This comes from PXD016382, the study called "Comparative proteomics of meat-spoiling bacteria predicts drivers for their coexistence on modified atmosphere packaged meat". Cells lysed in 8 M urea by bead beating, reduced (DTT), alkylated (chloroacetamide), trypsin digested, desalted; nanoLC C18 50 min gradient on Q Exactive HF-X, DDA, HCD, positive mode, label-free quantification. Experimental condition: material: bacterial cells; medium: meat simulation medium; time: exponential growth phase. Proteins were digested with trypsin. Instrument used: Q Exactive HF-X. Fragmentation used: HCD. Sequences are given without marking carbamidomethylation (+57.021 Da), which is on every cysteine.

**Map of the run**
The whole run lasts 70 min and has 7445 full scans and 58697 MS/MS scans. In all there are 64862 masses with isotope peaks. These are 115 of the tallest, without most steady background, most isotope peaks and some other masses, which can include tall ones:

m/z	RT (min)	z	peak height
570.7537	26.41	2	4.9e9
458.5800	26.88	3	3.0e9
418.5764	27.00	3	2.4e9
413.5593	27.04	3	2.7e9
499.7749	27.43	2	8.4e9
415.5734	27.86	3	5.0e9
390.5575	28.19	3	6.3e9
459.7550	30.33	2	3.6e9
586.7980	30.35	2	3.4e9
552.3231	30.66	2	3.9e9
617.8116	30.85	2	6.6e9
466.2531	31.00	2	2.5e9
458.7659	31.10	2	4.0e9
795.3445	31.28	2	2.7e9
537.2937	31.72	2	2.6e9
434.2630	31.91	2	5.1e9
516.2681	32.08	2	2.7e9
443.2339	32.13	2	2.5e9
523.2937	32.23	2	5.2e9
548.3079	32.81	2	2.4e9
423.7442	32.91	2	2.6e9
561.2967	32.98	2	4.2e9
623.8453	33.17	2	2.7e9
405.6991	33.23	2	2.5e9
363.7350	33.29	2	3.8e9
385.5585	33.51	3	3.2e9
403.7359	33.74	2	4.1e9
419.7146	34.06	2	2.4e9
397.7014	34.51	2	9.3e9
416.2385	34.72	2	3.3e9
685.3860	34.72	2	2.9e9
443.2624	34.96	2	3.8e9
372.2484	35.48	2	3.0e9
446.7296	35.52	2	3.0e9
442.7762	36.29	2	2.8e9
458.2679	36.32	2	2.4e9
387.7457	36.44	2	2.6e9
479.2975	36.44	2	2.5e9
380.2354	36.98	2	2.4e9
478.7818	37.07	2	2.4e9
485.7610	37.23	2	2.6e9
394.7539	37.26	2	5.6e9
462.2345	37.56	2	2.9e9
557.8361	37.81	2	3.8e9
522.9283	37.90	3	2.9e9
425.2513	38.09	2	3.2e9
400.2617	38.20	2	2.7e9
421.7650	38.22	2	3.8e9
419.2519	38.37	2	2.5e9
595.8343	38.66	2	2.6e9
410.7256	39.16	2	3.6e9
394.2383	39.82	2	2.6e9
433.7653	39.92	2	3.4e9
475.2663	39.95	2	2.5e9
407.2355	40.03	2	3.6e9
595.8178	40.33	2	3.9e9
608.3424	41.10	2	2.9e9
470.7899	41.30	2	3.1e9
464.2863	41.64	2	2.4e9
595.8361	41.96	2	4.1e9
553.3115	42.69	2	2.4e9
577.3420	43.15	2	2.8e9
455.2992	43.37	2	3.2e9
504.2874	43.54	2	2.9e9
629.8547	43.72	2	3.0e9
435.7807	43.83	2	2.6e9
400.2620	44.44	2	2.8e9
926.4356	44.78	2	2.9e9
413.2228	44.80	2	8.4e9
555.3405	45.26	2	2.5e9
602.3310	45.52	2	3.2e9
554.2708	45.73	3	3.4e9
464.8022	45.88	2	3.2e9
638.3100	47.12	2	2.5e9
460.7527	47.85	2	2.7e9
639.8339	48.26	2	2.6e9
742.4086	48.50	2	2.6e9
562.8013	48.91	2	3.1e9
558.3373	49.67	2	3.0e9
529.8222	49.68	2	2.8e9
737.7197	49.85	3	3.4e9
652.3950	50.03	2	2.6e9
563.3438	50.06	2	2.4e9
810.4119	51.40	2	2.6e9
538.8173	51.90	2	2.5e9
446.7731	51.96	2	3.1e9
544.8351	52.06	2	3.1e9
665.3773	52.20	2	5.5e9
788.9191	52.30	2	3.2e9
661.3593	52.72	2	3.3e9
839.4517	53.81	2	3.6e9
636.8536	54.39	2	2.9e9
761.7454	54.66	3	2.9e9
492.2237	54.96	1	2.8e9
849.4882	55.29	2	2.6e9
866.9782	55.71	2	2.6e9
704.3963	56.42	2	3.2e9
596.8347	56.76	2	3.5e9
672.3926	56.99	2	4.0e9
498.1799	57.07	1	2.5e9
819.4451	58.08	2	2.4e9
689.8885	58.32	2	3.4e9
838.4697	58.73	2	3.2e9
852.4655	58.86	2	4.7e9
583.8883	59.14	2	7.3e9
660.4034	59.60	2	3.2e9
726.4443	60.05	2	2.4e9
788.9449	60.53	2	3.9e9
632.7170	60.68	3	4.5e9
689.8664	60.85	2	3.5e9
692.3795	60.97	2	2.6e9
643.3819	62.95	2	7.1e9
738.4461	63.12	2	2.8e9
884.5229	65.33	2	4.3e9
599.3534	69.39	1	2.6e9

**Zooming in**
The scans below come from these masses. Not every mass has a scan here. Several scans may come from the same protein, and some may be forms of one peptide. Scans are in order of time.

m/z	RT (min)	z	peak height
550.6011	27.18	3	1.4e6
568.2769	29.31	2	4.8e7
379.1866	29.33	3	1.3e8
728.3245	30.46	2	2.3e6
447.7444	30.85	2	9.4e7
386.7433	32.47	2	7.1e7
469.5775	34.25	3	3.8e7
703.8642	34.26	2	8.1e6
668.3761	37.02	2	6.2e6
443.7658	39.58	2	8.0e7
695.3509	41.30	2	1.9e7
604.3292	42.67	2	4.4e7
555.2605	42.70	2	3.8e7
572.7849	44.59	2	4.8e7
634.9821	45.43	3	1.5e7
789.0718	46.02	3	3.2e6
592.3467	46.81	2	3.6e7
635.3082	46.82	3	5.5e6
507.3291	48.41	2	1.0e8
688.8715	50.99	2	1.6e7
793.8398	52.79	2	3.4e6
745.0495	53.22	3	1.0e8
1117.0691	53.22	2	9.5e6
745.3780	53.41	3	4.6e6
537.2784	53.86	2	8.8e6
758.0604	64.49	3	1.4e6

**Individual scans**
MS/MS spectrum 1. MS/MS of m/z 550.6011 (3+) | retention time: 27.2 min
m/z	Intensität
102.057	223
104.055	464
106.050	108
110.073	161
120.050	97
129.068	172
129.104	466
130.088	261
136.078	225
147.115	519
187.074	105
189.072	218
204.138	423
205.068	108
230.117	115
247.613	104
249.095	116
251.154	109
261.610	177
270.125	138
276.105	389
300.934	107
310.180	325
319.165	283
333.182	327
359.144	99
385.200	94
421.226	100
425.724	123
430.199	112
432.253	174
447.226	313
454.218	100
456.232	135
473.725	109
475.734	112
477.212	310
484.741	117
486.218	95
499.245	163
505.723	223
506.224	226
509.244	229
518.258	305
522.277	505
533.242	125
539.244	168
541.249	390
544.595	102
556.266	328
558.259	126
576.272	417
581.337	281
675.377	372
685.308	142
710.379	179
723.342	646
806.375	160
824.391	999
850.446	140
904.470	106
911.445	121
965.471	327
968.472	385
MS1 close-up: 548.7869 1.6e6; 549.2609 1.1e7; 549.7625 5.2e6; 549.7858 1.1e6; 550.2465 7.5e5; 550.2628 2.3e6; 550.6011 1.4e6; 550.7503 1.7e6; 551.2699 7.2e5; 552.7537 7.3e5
Fragment annotation:
147.115,y1
129.104,y1-H2O
576.272,y11^2
556.266,b6
965.471,y9
310.180,y2
581.337,y5
130.088,y1-NH3
136.078,imm Y
102.057,imm E
710.379,y6
539.244,y10-NH3^2
499.245,b5
685.308,b7
850.446,y8
270.125,b6-NH3^2
425.724,y8^2
544.595,precursor-H2O^3
385.200,b4
First choice: GRGNNGEDGT(-h2o)EGTIYK (medium, 70%); alternatively GRGNNGED(-h2o)GTEGTIYK (very low, 15%)
From: Lipid II isoglutaminyl synthase (glutamine-hydrolyzing) subunit GatD (gatD, A0A2X0RZ09)

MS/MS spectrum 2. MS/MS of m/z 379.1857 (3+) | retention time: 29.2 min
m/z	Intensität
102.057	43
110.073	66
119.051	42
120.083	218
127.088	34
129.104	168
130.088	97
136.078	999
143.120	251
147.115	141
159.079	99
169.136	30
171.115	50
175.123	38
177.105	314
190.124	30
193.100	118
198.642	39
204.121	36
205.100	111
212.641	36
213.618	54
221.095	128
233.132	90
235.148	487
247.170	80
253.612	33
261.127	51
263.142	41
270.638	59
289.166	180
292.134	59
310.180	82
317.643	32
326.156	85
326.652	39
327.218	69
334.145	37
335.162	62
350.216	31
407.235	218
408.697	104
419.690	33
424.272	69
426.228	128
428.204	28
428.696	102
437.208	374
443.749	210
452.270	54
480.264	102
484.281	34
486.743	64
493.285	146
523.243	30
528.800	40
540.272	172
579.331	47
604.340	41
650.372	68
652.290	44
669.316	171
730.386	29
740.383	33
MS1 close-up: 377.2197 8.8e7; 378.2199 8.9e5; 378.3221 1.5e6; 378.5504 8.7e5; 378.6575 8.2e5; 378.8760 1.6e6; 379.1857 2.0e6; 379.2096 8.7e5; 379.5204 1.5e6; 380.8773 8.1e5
Fragment annotation:
136.078,imm Y
235.148,a2
437.208,y8^2
177.105,int. GF-CO
120.083,imm F
289.166,y3
540.272,y5
669.316,y6
426.228,y4
205.100,int. GF
408.697,y7^2
428.696,y8-NH3^2
326.156,y6-H2O^2
110.073,imm H
486.743,y9^2
335.162,y6^2
270.638,y5^2
213.618,y4^2
652.290,y6-NH3
102.057,imm E
263.142,b2
326.652,y6-NH3^2
175.123,y1
334.145,int. GFE
523.243,y5-NH3
428.204,y8-H2O^2
First choice: YVGFENHGGR (high, 99%)
From: Lipid II isoglutaminyl synthase (glutamine-hydrolyzing) subunit GatD (gatD, A0A2X0RZ09)

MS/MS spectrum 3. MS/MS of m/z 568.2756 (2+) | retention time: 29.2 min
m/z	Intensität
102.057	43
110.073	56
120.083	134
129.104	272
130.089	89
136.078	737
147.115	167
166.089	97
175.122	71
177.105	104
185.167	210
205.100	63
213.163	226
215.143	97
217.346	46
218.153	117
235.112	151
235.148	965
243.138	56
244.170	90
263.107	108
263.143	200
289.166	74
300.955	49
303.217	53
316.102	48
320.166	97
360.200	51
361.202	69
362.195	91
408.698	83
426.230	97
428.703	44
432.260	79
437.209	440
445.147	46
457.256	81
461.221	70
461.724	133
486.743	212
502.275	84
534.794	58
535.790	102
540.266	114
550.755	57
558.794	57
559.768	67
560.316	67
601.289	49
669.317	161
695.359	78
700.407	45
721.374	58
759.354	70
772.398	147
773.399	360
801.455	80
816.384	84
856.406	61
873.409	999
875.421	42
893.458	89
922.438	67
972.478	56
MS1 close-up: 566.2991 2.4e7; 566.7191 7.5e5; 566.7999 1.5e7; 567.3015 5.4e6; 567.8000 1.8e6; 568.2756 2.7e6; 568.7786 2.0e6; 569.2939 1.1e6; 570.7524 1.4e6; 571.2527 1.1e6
The same neutral mass as scan 2, at another charge and at about the same time. Shared peaks include scan 2's y1, y3, y4, y5, y6, y7^2, y8^2 and y9^2.
Fragment annotation:
873.409,y8
235.148,a2
136.078,imm Y
437.209,y8^2
486.743,y9^2
263.143,b2
669.317,y6
120.083,imm F
540.266,y5
177.105,int. GF-CO
426.230,y4
320.166,b3
816.384,y7
408.698,y7^2
289.166,y3
175.122,y1
559.768,precursor-NH3^2
205.100,int. GF
110.073,imm H
972.478,y9
102.057,imm E
First choice: YVGFENHGGR (high, 99%)
From: Lipid II isoglutaminyl synthase (glutamine-hydrolyzing) subunit GatD (gatD, A0A2X0RZ09)

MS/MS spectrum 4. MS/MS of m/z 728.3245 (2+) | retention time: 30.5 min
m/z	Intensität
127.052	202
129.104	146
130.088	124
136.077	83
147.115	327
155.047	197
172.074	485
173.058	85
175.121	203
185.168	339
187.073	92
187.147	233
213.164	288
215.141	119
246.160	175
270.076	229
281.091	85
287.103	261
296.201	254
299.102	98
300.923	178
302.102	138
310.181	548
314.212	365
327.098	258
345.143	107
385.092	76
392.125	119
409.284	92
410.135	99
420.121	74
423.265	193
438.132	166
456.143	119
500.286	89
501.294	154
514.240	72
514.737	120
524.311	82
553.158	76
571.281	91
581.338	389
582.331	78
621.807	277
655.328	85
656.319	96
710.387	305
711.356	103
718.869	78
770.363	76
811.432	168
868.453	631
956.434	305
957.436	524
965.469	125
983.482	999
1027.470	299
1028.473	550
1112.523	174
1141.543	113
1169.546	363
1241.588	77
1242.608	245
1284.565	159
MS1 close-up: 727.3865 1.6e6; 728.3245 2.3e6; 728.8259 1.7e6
Fragment annotation:
983.482,y9
868.453,y8
310.181,y2
172.074,b2
581.338,y5
1169.546,y11
147.115,y1
710.387,y6
287.103,b3
327.098,b4-NH3
187.147,int. TI-CO
270.076,b3-NH3
155.047,b2-NH3
423.265,y3
1112.523,y10
811.432,y7
1284.565,y12
129.104,y1-H2O
302.102,int. N(deam)GE
965.469,y9-H2O
130.088,y1-NH3
456.143,b5-NH3
215.141,int. TI
345.143,int. GTEG
187.073,int. GE
173.058,int. N(deam)G
136.077,imm Y
524.311,y4
First choice: GNN(deam)GEDGTEGTIYK (high, 98%)
From: Lipid II isoglutaminyl synthase (glutamine-hydrolyzing) subunit GatD (gatD, A0A2X0RZ09)

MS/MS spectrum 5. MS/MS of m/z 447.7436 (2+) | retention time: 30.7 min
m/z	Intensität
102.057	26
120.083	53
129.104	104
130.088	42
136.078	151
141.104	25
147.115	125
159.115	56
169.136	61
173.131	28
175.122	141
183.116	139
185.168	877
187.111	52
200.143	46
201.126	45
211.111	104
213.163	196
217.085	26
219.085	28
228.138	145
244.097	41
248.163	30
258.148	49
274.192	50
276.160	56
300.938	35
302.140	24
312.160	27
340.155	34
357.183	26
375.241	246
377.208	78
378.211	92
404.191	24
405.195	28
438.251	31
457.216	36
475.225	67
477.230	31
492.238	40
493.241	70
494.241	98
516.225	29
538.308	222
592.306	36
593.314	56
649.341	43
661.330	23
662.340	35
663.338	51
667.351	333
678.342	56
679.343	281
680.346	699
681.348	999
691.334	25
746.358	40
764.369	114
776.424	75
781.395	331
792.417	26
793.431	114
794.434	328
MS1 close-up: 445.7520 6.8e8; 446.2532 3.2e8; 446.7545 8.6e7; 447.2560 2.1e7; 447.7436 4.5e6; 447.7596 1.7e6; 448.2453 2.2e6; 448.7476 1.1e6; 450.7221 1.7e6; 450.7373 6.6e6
Fragment annotation:
667.351,y5
781.395,y6
375.241,y3
538.308,y4
136.078,imm Y
228.138,b2
175.122,y1
764.369,y6-NH3
211.111,b2-NH3
274.192,y2
200.143,a2
649.341,y5-H2O
340.155,b3-NH3
357.183,b3
102.057,imm E
First choice: LNEYTVR (high, 99%)
From: Phosphoglucomutase (CNY62_01030, A0A1D2L4F6)

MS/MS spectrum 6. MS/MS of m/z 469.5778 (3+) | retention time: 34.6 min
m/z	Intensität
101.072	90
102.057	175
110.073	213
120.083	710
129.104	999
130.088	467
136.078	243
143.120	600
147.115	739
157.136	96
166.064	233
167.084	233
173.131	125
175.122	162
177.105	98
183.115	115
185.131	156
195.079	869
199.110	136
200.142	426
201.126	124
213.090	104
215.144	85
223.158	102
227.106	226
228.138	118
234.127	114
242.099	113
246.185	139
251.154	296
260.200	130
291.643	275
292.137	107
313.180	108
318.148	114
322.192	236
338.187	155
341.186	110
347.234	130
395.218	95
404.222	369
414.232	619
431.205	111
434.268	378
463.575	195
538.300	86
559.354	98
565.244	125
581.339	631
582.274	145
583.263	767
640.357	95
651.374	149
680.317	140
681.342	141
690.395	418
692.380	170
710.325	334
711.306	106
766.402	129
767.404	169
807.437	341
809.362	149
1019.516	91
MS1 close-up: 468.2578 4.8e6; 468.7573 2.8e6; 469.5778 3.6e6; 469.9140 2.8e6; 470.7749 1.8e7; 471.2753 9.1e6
Fragment annotation:
129.104,y1-H2O
583.263,b5-NH3
147.115,y1
120.083,imm F
581.339,y5
130.088,y1-NH3
434.268,y4
404.222,y7^2
807.437,y7
291.643,b5-H2O^2
463.575,precursor-H2O^3
102.057,imm E
809.362,b7-NH3
582.274,b5-H2O
680.317,b6-NH3
246.185,y2
347.234,y3
234.127,b4-H2O^2
242.099,b2-H2O
341.186,int. KPD
292.137,b5-NH3^2
395.218,y7-H2O^2
1019.516,y9
101.072,a1
First choice: QMKPDPEFSTVK (high, 99%)
From: Phosphoglucomutase (CNY62_01030, A0A1D2L4F6)

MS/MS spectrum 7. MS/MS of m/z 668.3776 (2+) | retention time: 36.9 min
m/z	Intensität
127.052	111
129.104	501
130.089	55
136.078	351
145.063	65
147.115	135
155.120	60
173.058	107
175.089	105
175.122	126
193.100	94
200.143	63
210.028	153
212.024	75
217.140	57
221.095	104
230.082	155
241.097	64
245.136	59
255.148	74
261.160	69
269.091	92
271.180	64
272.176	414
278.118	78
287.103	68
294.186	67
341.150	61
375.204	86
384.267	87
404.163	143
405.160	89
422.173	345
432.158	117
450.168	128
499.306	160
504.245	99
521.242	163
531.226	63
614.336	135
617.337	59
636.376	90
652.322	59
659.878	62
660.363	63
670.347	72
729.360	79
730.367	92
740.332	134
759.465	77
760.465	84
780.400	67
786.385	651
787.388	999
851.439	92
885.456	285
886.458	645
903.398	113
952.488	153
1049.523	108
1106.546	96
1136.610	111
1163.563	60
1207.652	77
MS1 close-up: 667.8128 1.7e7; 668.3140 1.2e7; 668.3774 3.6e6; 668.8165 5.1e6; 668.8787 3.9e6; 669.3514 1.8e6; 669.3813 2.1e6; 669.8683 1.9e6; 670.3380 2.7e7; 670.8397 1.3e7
Fragment annotation:
129.104,y1-H2O
136.078,imm Y
952.488,y8
147.115,y1
1136.610,y10
504.245,y4
851.439,y7
384.267,b4
375.204,y3
1207.652,y11
261.160,y2
780.400,y6
271.180,b3
200.143,b2
617.337,y5
130.089,y1-NH3
First choice: KAALTAYIENNK (high, 99%)
From: Lipid II isoglutaminyl synthase (glutamine-hydrolyzing) subunit GatD (gatD, A0A2X0RZ09)

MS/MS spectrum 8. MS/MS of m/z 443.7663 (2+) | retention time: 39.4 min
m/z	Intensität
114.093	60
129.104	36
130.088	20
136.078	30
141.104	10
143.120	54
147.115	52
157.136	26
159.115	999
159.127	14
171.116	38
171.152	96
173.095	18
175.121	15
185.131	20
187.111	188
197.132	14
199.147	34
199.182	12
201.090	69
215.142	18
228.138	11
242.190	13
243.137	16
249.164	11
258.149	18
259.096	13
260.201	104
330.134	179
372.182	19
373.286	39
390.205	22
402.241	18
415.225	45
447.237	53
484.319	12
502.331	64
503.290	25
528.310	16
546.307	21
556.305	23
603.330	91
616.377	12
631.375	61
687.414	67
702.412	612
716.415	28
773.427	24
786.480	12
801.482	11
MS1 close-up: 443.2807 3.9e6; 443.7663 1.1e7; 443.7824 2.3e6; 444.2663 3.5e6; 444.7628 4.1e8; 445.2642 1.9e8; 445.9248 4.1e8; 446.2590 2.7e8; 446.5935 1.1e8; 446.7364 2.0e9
Fragment annotation:
603.330,y6
143.120,a2
447.237,y4
171.116,b2
716.415,y7
546.307,y5
175.121,y1
First choice: GLLGVGTNR (fairly high, 90%)
From: Phosphoglucomutase (CNY62_01030, A0A1D2L4F6)
Probably co-isolated: SVAEEIIK, 2+, precursor 444.76. Ions: y1 147.115, b2 187.111, b3 258.149, y2 260.201, y3 373.286, y4 502.331, y5 631.375, y6 702.412, y7 801.482

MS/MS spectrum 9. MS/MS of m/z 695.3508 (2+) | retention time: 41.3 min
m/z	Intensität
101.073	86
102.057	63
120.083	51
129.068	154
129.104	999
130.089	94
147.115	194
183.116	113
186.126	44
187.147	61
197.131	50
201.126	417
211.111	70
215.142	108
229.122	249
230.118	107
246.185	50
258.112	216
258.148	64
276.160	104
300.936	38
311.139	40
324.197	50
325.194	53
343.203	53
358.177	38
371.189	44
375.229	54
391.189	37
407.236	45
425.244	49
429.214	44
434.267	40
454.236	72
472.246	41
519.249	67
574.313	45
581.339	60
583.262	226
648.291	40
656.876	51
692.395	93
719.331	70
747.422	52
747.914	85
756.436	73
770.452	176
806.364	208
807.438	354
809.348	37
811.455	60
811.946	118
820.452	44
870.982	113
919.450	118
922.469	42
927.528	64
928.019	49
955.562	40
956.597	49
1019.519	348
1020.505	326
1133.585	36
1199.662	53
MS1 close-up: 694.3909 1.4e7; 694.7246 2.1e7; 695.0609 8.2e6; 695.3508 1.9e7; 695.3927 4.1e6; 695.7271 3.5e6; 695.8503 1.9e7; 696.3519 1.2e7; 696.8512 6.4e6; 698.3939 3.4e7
Relative to scan 6, this peptide measures about 17.02 Da lighter. The peaks in common include scan 6's y1, y2, y4, y5, y7 and y9.
Fragment annotation:
129.104,y1-H2O
807.438,y7
1019.519,y9
583.262,b5
147.115,y1
130.089,y1-NH3
101.073,imm Q
102.057,imm E
581.339,y5
120.083,imm F
246.185,y2
574.313,y10^2
922.469,y8
434.267,y4
First choice: (pyro)-QMKPDPEFSTVK (high, 99%)
From: Phosphoglucomutase (CNY62_01030, A0A1D2L4F6)
Probably co-isolated: GAEITISAEGADEK, 2+, precursor 695.85. Ions: b2 129.068, b3 258.112, y2 276.160, y3 391.189, b5 472.246, y5 519.249, y6 648.291, y7 719.331, y8 806.364, y9 919.450, y10 1020.505, y11 1133.585

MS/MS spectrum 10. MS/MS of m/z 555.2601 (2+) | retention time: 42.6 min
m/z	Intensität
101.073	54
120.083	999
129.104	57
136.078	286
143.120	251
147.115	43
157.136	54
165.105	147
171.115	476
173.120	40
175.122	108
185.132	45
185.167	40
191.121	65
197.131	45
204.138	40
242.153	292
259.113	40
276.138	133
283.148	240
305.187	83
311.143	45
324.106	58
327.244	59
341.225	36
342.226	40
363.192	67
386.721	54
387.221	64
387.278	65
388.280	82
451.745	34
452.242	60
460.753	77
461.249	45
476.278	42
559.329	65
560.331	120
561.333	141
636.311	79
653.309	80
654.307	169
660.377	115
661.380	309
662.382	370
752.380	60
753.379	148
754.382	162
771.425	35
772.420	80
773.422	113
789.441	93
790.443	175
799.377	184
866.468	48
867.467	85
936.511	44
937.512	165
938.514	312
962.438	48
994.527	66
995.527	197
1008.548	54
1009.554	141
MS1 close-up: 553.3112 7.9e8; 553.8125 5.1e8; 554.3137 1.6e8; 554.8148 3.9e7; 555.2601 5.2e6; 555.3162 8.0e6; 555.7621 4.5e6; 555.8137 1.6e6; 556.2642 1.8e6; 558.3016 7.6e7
Fragment annotation:
120.083,imm F
136.078,imm Y
283.148,a2
799.377,y6
636.311,y5
363.192,y3
129.104,y1-H2O
962.438,y7
311.143,b2
147.115,y1
476.278,y4
First choice: FYYCITDK (high, 99%)
From: Phosphoglucomutase (CNY62_01030, A0A1D2L4F6)

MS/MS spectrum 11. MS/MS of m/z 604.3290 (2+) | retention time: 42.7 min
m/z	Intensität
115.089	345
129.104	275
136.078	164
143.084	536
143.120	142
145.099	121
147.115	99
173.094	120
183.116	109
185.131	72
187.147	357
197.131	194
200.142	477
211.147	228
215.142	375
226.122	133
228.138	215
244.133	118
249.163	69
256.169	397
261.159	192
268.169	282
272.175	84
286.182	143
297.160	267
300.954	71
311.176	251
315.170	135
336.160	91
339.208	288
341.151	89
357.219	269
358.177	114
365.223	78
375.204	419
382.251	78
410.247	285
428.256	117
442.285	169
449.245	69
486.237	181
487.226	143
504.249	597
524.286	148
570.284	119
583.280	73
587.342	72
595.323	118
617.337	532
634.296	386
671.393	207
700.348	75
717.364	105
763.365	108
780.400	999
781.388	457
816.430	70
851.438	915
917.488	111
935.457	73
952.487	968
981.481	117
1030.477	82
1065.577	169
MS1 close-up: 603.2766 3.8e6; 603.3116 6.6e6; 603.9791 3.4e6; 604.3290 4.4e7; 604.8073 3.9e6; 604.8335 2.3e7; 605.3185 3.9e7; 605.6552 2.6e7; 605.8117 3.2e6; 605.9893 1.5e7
Against scan 7, the neutral mass is about 128.10 Da lighter. The peaks in common include scan 7's y1, y2, y3, y4, y5, y6, y7 and y8. Shifted by that mass: that scan's b3 to 143.084 (b2 here), b4 to 256.169 (b3 here).
Fragment annotation:
780.400,y6
952.487,y8
851.438,y7
504.249,y4
143.084,b2
617.337,y5
375.204,y3
256.169,b3
215.142,int. LT
187.147,int. LT-CO
115.089,a2
339.208,b4-H2O
410.247,b5-H2O
268.169,int. ALT-H2O
129.104,y1-H2O
357.219,b4
197.131,int. LT-H2O
261.159,y2
486.237,y4-H2O
1065.577,y9
136.078,imm Y
524.286,y9-H2O^2
487.226,y4-NH3
286.182,int. ALT
145.099,int. TA-CO
173.094,int. TA
595.323,precursor-H2O^2
244.133,y2-NH3
428.256,b5
358.177,y3-NH3
147.115,y1
336.160,int. TAY
935.457,y8-NH3
185.131,int. AL
449.245,int. LTAY
First choice: AALTAYIENNK (high, 99%)
From: Lipid II isoglutaminyl synthase (glutamine-hydrolyzing) subunit GatD (gatD, A0A2X0RZ09)
Probably co-isolated: TFHTGGVAGSDITQGLPR, 3+, precursor 605.32. Ions: y2 272.175, y4 442.285, y6 671.393, b7 700.348, b11 1030.477

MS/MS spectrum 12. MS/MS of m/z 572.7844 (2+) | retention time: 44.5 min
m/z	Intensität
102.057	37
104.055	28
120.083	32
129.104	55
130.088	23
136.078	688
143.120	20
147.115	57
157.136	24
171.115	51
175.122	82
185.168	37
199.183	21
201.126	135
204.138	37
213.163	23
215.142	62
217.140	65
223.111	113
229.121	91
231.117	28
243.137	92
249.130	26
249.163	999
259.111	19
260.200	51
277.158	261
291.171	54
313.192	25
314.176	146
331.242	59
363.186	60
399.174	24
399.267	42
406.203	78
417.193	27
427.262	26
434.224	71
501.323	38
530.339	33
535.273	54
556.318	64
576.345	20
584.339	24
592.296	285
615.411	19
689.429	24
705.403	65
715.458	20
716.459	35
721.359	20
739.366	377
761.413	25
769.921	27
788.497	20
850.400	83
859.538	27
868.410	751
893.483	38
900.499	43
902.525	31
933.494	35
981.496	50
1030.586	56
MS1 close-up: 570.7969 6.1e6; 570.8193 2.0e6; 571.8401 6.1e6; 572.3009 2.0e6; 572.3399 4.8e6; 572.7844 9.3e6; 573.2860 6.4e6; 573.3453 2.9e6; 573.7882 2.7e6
Fragment annotation:
249.163,a2
868.410,y8
136.078,imm Y
739.366,y7
592.296,y6
277.158,b2
243.137,int. IE
850.400,y8-H2O
175.122,y1
406.203,b3
434.224,y4
215.142,int. IE-CO
363.186,y3
535.273,y5
981.496,y9
102.057,imm E
120.083,imm F
104.055,imm M
417.193,y4-NH3
721.359,y7-H2O
First choice: YIEFGTAGMR (high, 99%)
From: Phosphoglucomutase (CNY62_01030, A0A1D2L4F6)

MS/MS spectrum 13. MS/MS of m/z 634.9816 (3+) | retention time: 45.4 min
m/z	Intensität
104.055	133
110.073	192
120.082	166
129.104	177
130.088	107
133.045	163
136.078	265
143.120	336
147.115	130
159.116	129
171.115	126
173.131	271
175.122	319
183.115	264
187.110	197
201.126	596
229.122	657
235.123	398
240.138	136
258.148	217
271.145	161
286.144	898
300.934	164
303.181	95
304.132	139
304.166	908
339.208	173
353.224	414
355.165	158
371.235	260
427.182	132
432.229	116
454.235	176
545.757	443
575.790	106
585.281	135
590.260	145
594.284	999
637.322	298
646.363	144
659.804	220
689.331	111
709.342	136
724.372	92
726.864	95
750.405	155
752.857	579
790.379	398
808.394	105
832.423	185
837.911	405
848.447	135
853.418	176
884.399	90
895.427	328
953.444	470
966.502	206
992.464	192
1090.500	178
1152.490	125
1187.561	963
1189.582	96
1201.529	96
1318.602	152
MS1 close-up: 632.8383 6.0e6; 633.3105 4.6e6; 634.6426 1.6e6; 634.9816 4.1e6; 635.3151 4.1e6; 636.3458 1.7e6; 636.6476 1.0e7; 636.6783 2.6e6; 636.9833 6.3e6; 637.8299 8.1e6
Fragment annotation:
594.284,y10^2
1187.561,y10
304.166,y2
286.144,b3
229.122,b2
201.126,a2
752.857,y13^2
953.444,y8
545.757,y9^2
837.911,y15^2
235.123,int. PH
790.379,y7
143.120,int. GI-CO
895.427,y16^2
175.122,y1
136.078,imm Y
659.804,y11^2
258.148,a3
187.110,int. SV
110.073,imm H
1090.500,y9
271.145,int. VNG
1318.602,y11
590.260,y5
709.342,y12^2
585.281,y10-H2O^2
104.055,imm M
159.116,int. SV-CO
171.115,int. GI
689.331,y6
First choice: IDGISVMPHYTVNGDER (high, 99%)
From: Lipid II isoglutaminyl synthase (glutamine-hydrolyzing) subunit GatD (gatD, A0A2X0RZ09)

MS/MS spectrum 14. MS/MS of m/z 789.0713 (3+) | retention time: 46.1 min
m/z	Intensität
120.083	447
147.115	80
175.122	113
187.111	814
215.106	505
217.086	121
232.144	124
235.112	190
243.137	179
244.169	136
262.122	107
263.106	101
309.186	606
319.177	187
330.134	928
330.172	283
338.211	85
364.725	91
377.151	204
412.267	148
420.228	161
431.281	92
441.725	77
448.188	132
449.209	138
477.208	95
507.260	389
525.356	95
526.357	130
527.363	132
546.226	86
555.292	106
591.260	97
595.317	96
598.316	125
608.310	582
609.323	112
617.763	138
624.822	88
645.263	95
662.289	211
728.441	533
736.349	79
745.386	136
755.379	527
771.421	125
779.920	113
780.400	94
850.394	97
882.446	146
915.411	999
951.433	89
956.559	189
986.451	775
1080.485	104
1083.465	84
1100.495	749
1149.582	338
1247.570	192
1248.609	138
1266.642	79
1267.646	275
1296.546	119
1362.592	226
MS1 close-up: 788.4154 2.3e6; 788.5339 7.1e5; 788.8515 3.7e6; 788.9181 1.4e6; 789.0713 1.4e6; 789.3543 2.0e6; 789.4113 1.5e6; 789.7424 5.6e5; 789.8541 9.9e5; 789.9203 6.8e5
Fragment annotation:
728.441,y7
956.559,y9
412.267,y8-H2O^2
1080.485,b9
850.394,b7
364.725,y7^2
951.433,b8
147.115,y1
736.349,b6
First choice: RYNNSTNTETDIDLPSANVLK (fairly high, 90%)
From: Phosphoglucomutase (CNY62_01030, A0A1D2L4F6)
Probably co-isolated: DVDFNACFTSTSGR, 2+, precursor 788.85. Ions: y1 175.122, b2 215.106, y2 232.144, y3 319.177, b3 330.134, y4 420.228, b4 477.208, y5 507.260, y6 608.310, b6 662.289, y7 755.379, y8 915.411, y9 986.451, y10 1100.495, y11 1247.570, y12 1362.592

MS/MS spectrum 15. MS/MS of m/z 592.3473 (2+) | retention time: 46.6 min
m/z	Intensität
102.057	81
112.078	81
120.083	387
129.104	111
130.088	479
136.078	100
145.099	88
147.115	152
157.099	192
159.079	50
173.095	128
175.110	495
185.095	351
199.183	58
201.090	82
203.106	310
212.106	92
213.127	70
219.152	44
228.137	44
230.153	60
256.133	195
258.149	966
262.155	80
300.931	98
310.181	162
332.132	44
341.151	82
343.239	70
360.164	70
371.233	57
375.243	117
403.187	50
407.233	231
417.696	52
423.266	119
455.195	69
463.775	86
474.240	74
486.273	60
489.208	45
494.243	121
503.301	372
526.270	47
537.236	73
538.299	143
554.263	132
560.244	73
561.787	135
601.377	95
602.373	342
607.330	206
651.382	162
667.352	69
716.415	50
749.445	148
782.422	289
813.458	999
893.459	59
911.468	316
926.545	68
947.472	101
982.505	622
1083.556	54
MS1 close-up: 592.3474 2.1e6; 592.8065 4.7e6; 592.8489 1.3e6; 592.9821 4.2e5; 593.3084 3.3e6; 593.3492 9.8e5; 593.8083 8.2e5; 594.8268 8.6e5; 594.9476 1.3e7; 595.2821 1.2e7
Fragment annotation:
813.458,y8
258.149,b3
130.088,y1-NH3
407.233,y8^2
147.115,y1
554.263,int. PDNGAV
129.104,y1-H2O
601.377,y6
463.775,y9^2
343.239,a4
455.195,int. PDNGA
926.545,y9
230.153,a3
371.233,b4
228.137,int. GAV
First choice: SGLLPDNGAVIK (fairly high, 90%)
From: Phosphoglucomutase (CNY62_01030, A0A1D2L4F6)
Probably co-isolated: TTAEMIDLYK, 2+, precursor 592.81. Ions: b2 203.106, y2 310.181, b4 403.187, y3 423.266, y4 538.299, y5 651.382, y6 782.422, y7 911.468, y8 982.505, y9 1083.556

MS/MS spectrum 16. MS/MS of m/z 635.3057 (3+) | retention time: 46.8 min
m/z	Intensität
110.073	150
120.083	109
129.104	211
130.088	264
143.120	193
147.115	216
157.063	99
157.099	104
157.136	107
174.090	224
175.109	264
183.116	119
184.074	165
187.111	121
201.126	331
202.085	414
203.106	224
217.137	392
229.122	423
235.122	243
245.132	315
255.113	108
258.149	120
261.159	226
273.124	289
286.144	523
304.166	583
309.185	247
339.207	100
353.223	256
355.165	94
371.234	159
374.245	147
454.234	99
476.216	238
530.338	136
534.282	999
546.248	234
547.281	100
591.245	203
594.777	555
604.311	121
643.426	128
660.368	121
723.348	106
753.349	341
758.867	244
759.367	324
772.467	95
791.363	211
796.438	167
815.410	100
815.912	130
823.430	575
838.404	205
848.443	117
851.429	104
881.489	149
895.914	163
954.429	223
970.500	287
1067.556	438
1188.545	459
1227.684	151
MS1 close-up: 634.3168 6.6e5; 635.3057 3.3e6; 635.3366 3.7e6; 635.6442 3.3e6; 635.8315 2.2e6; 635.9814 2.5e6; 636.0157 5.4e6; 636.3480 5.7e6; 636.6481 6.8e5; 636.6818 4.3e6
Compared with scan 13, the neutral mass is about 0.97 Da heavier. Recurring here: that scan's b2, b3 and y2. Shifted by that mass, divided by the ion's charge: scan 13's y5 to 591.245, y7 to 791.363, y8 to 954.429, y9^2 to 546.248, y10 to 1188.545.
Fragment annotation:
304.166,y2
594.777,y10^2
286.144,b3
1188.545,y10
229.122,b2
753.349,y13^2
201.126,a2
476.216,y4
546.248,y9^2
954.429,y8
791.363,y7
838.404,y15^2
591.245,y5
895.914,y16^2
110.073,imm H
258.149,a3
First choice: IDGISVMPHYTVN(deam)GDER (high, 99%)
From: Lipid II isoglutaminyl synthase (glutamine-hydrolyzing) subunit GatD (gatD, A0A2X0RZ09)

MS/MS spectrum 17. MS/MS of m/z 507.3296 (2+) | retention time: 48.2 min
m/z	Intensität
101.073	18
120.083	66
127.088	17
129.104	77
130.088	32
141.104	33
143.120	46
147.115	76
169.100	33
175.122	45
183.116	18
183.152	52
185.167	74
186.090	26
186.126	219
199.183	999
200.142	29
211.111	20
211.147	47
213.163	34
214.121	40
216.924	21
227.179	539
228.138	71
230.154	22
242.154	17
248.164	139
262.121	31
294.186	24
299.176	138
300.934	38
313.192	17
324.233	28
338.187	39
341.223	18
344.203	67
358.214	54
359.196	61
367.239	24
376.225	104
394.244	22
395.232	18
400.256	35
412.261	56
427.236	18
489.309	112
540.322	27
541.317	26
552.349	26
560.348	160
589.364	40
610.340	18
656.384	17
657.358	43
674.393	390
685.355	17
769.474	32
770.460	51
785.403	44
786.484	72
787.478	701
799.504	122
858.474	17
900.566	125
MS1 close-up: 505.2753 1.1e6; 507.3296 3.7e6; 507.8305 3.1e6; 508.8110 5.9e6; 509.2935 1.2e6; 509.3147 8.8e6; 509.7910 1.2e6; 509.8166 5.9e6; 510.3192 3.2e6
Fragment annotation:
199.183,a2
787.478,y7
227.179,b2
674.393,y6
560.348,y5
248.164,y2
299.176,int. LNA
900.566,y8
489.309,y4
376.225,y3
129.104,y1-H2O
147.115,y1
228.138,int. LN
359.196,y3-NH3
412.261,int. LLNA
358.214,y3-H2O
769.474,y7-H2O
130.088,y1-NH3
200.142,int. LN-CO
186.090,int. NA
230.154,y2-H2O
394.244,y7^2
341.223,int. LLN
427.236,int. NALQ
101.073,imm Q
656.384,y6-H2O
242.154,int. LQ
313.192,int. ALQ
First choice: LLLNALQTK (high, 99%)
From: Lipid II isoglutaminyl synthase (glutamine-hydrolyzing) subunit GatD (gatD, A0A2X0RZ09)

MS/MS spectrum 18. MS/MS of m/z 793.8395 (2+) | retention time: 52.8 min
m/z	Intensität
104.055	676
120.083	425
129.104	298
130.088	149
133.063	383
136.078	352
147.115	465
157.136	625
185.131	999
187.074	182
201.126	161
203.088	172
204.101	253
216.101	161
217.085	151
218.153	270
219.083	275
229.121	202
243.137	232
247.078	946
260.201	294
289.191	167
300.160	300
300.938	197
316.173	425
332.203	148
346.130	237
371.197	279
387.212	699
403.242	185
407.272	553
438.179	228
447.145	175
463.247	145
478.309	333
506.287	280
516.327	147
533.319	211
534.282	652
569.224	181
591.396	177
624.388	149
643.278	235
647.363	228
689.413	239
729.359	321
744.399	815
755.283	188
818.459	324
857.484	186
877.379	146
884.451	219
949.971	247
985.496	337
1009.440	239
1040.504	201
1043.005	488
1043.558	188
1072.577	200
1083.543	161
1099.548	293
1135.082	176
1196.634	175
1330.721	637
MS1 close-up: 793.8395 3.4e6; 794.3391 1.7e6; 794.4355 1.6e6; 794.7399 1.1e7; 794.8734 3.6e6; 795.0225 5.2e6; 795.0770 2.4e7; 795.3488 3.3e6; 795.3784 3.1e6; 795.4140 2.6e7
Fragment annotation:
247.078,b2
104.055,imm M
133.063,y1
136.078,imm Y
219.083,a2
204.101,y2
1009.440,y8
187.074,y2-NH3
447.145,b4-H2O
First choice: MDMSLTMCHLYAN (low, 45%)
From: Lipid II isoglutaminyl synthase (glutamine-hydrolyzing) subunit GatD (gatD, A0A2X0RZ09), if the peptide is right

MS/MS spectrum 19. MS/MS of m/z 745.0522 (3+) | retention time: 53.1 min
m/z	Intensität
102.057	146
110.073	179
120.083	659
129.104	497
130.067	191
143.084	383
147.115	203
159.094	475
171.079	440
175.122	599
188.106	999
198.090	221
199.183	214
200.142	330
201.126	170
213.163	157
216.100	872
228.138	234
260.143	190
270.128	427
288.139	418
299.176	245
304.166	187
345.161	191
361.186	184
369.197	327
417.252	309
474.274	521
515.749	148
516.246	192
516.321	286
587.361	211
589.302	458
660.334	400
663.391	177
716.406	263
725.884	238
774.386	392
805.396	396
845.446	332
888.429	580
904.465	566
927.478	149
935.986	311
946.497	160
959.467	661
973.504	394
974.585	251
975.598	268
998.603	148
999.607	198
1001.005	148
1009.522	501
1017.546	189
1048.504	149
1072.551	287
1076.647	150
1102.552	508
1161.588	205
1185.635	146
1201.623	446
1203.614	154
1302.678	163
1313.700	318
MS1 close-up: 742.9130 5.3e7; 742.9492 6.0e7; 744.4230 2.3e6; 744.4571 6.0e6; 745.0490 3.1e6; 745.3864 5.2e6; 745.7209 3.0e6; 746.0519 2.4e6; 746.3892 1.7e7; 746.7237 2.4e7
Fragment annotation:
188.106,a2
216.100,b2
959.467,y9
120.083,imm F
175.122,y1
888.429,y8
474.274,y4
1009.522,y19^2
589.302,y5
660.334,y6
774.386,y7
1313.700,y13
935.986,y18^2
1072.551,y10
299.176,int. LAN
725.884,y14^2
198.090,b2-H2O
1161.588,b11
516.246,b10-H2O^2 13C
345.161,b3-H2O
361.186,y3
110.073,imm H
1048.504,b10
927.478,y18-NH3^2
1001.005,y19-NH3^2
515.749,b10-H2O^2
1185.635,y11
First choice: NTFGSYLHGALLANNADLADR (high, 99%)
From: Lipid II isoglutaminyl synthase (glutamine-hydrolyzing) subunit GatD (gatD, A0A2X0RZ09)

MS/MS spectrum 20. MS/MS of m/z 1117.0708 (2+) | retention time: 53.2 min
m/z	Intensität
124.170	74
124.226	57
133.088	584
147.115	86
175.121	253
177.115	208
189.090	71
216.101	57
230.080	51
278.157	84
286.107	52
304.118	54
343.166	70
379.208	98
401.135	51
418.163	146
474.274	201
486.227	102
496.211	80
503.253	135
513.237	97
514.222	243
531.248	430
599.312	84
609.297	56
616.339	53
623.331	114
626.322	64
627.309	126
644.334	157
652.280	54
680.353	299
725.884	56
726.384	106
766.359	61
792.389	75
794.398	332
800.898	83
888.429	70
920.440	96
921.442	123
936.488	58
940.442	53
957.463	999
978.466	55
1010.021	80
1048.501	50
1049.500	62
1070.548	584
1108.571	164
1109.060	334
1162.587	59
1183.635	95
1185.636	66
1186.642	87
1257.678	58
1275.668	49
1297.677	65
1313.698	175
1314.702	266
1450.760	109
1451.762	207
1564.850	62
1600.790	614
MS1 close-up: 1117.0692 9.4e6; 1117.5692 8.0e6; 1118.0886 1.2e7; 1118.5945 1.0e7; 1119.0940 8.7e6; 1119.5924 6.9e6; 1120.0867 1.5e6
Same neutral mass as scan 19, at another charge and at about the same time. The peaks in common include that scan's b2, b10, y1, y4, y8, y11, y13 and y14^2.
Fragment annotation:
1314.702,y13 13C
175.121,y1
474.274,y4
1313.698,y13
1450.760,y14
920.440,b8
1186.642,y11 13C
888.429,y8
1185.636,y11
1049.500,b10 13C
766.359,b7-NH3
216.101,b2
725.884,y14^2
652.280,b6-H2O
1048.501,b10
First choice: NTFGSYLHGALLANNADLADR (fairly high, 90%)
From: Lipid II isoglutaminyl synthase (glutamine-hydrolyzing) subunit GatD (gatD, A0A2X0RZ09)

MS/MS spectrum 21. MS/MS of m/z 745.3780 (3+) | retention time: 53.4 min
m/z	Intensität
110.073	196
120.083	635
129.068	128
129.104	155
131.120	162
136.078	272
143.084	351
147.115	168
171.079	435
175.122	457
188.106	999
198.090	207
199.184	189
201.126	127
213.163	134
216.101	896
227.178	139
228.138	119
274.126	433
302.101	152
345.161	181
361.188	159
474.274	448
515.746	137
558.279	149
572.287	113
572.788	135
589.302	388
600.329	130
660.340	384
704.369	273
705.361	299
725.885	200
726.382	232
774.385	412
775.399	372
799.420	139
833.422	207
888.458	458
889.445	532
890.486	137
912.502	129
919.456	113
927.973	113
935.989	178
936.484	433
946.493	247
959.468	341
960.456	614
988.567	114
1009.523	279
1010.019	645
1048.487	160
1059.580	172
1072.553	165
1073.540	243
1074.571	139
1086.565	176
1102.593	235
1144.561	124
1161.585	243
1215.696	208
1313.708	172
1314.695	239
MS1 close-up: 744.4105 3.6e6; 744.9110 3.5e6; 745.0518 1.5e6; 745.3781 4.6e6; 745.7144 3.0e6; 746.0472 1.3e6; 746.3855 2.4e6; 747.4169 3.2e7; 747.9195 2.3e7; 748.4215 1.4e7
Relative to scan 19, the neutral mass is about 0.98 Da heavier. The peaks in common include that scan's b2, b11, y1, y3, y4, y5, y6 and y7. Shifted by that mass, divided by the ion's charge: that scan's y9 to 960.456, y10 to 1073.540, y13 to 1314.695, y14^2 to 726.382, y18^2 to 936.484.
Fragment annotation:
188.106,a2
216.101,b2
1010.019,y19^2
120.083,imm F
960.456,y9
175.122,y1
474.274,y4
936.484,y18^2
774.385,y7
589.302,y5
660.340,y6
136.078,imm Y
1073.540,y10
1161.585,b11
1314.695,y13
726.382,y14^2
198.090,b2-H2O
110.073,imm H
199.184,int. LL-CO
345.161,b3-H2O
361.188,y3
227.178,int. LL
515.746,b10-H2O^2
572.788,b11-NH3^2
129.068,int. GA
1144.561,b11-NH3
572.287,b11-H2O^2
927.973,y18-NH3^2
First choice: NTFGSYLHGALLAN(deam)NADLADR (fairly high, 90%)
From: Lipid II isoglutaminyl synthase (glutamine-hydrolyzing) subunit GatD (gatD, A0A2X0RZ09)

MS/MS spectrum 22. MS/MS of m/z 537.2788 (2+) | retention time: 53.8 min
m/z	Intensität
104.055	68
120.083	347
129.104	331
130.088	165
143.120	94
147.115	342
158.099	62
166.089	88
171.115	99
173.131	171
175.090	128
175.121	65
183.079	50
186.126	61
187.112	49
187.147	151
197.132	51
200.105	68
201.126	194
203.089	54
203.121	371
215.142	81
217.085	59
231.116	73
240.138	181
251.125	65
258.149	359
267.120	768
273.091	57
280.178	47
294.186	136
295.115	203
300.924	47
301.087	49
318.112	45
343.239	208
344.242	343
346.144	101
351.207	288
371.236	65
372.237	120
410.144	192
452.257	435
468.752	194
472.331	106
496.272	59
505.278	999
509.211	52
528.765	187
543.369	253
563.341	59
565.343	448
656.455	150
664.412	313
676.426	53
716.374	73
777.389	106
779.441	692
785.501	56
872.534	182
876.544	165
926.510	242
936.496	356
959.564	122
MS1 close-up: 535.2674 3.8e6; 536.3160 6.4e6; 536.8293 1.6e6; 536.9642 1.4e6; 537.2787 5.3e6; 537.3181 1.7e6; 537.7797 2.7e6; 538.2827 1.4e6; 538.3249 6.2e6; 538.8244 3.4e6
Fragment annotation:
505.278,precursor-CH4SO^2
267.120,a2
779.441,y7
565.343,y5
452.257,y4
120.083,imm F
147.115,y1
129.104,y1-H2O
664.412,y6
351.207,y3
926.510,y8
295.115,b2
410.144,b3
528.765,precursor-NH3^2
130.088,y1-NH3
187.147,int. LT-CO
294.186,y2
346.144,b3-CH4SO
215.142,int. LT
716.374,b7-CH4SO
231.116,b2-CH4SO
104.055,imm M
371.236,int. VLTG
509.211,b4
197.132,int. LT-H2O
First choice: M(ox)FDVLTGFK (high, 99%)
From: Phosphoglucomutase (CNY62_01030, A0A1D2L4F6)

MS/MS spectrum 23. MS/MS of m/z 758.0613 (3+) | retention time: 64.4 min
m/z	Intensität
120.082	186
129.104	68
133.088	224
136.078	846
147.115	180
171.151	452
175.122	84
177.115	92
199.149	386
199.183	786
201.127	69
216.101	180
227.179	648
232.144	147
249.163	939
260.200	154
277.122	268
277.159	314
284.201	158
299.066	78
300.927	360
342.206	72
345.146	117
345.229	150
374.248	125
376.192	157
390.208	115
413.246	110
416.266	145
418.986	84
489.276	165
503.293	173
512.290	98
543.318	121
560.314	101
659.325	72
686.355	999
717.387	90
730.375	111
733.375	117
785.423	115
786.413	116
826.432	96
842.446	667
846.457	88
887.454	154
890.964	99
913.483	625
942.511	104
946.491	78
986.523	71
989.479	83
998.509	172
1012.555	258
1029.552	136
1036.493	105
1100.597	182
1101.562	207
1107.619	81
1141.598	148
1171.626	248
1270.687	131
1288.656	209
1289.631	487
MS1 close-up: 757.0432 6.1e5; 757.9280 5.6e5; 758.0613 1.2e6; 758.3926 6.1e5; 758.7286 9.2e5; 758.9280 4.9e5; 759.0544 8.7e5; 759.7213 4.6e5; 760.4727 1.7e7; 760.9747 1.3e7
Fragment annotation:
249.163,a2
136.078,imm Y
277.159,b2
1171.626,y11
120.082,imm F
1100.597,y10
147.115,y1
998.509,y18^2
284.201,int. VLA
260.200,y2
1029.552,y9
1270.687,y12
345.146,int. SQE
730.375,y6
942.511,y8
890.964,y16^2
512.290,y4
826.432,y15^2
717.387,y13^2
946.491,y17-NH3^2
659.325,y5
129.104,y1-H2O
First choice: YLSQEFAYVAASVLAM(ox)HDIK (high, 99%)
From: Phosphoglucomutase (CNY62_01030, A0A1D2L4F6)
Probably co-isolated: ILFEVAGVPEDVAR, 2+, precursor 757.92. Ions: y1 175.122, b2 227.179, y3 345.229, b3 374.248, b4 503.293, y6 686.355, y7 785.423, y8 842.446, y9 913.483, y10 1012.555, y11 1141.598

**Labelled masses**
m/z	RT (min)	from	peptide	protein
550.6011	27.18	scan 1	GRGNNGEDGT(-h2o)EGTIYK (site uncertain)	gatD
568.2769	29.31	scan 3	YVGFENHGGR	gatD
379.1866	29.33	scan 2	YVGFENHGGR	gatD
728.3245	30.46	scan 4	GNN(deam)GEDGTEGTIYK	gatD
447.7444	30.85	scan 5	LNEYTVR	Phosphoglucomutase (A0A1D2L4F6)
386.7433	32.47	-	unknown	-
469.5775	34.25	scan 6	QMKPDPEFSTVK	Phosphoglucomutase (A0A1D2L4F6)
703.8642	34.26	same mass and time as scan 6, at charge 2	QMKPDPEFSTVK	Phosphoglucomutase (A0A1D2L4F6)
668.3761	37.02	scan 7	KAALTAYIENNK	gatD
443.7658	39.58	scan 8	GLLGVGTNR	Phosphoglucomutase (A0A1D2L4F6)
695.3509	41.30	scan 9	(pyro)-QMKPDPEFSTVK	Phosphoglucomutase (A0A1D2L4F6)
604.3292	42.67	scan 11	AALTAYIENNK	gatD
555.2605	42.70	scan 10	FYYCITDK	Phosphoglucomutase (A0A1D2L4F6)
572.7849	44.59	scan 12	YIEFGTAGMR	Phosphoglucomutase (A0A1D2L4F6)
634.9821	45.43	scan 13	IDGISVMPHYTVNGDER	gatD
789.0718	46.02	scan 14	RYNNSTNTETDIDLPSANVLK	Phosphoglucomutase (A0A1D2L4F6)
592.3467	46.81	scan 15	SGLLPDNGAVIK	Phosphoglucomutase (A0A1D2L4F6)
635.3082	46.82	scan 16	IDGISVMPHYTVN(deam)GDER	gatD
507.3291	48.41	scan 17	LLLNALQTK	gatD
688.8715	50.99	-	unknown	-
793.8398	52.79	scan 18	MDMSLTMCHLYAN (only a guess)	gatD, if the peptide is right
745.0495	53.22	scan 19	NTFGSYLHGALLANNADLADR	gatD
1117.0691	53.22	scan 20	NTFGSYLHGALLANNADLADR	gatD
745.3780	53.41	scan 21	NTFGSYLHGALLAN(deam)NADLADR	gatD
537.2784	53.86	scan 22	M(ox)FDVLTGFK	Phosphoglucomutase (A0A1D2L4F6)
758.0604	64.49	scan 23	YLSQEFAYVAASVLAM(ox)HDIK	Phosphoglucomutase (A0A1D2L4F6)

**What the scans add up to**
- Scans 1, 2, 3, 4, 7, 11, 13, 16, 17, 19, 20 and 21: 8 peptides of Lipid II isoglutaminyl synthase (glutamine-hydrolyzing) subunit GatD (gatD, A0A2X0RZ09). These scans cover residues 78-89, 113-129, 145-154 and 170-215 of its 246 residues. Scan 18 may belong here too.
- Scans 5, 6, 8, 9, 10, 12, 14, 15, 22 and 23: 9 peptides of Phosphoglucomutase (CNY62_01030, A0A1D2L4F6). These scans cover residues 41-66, 96-115, 266-277, 346-357, 376-384, 506-526 and 548-555 of its 576 residues.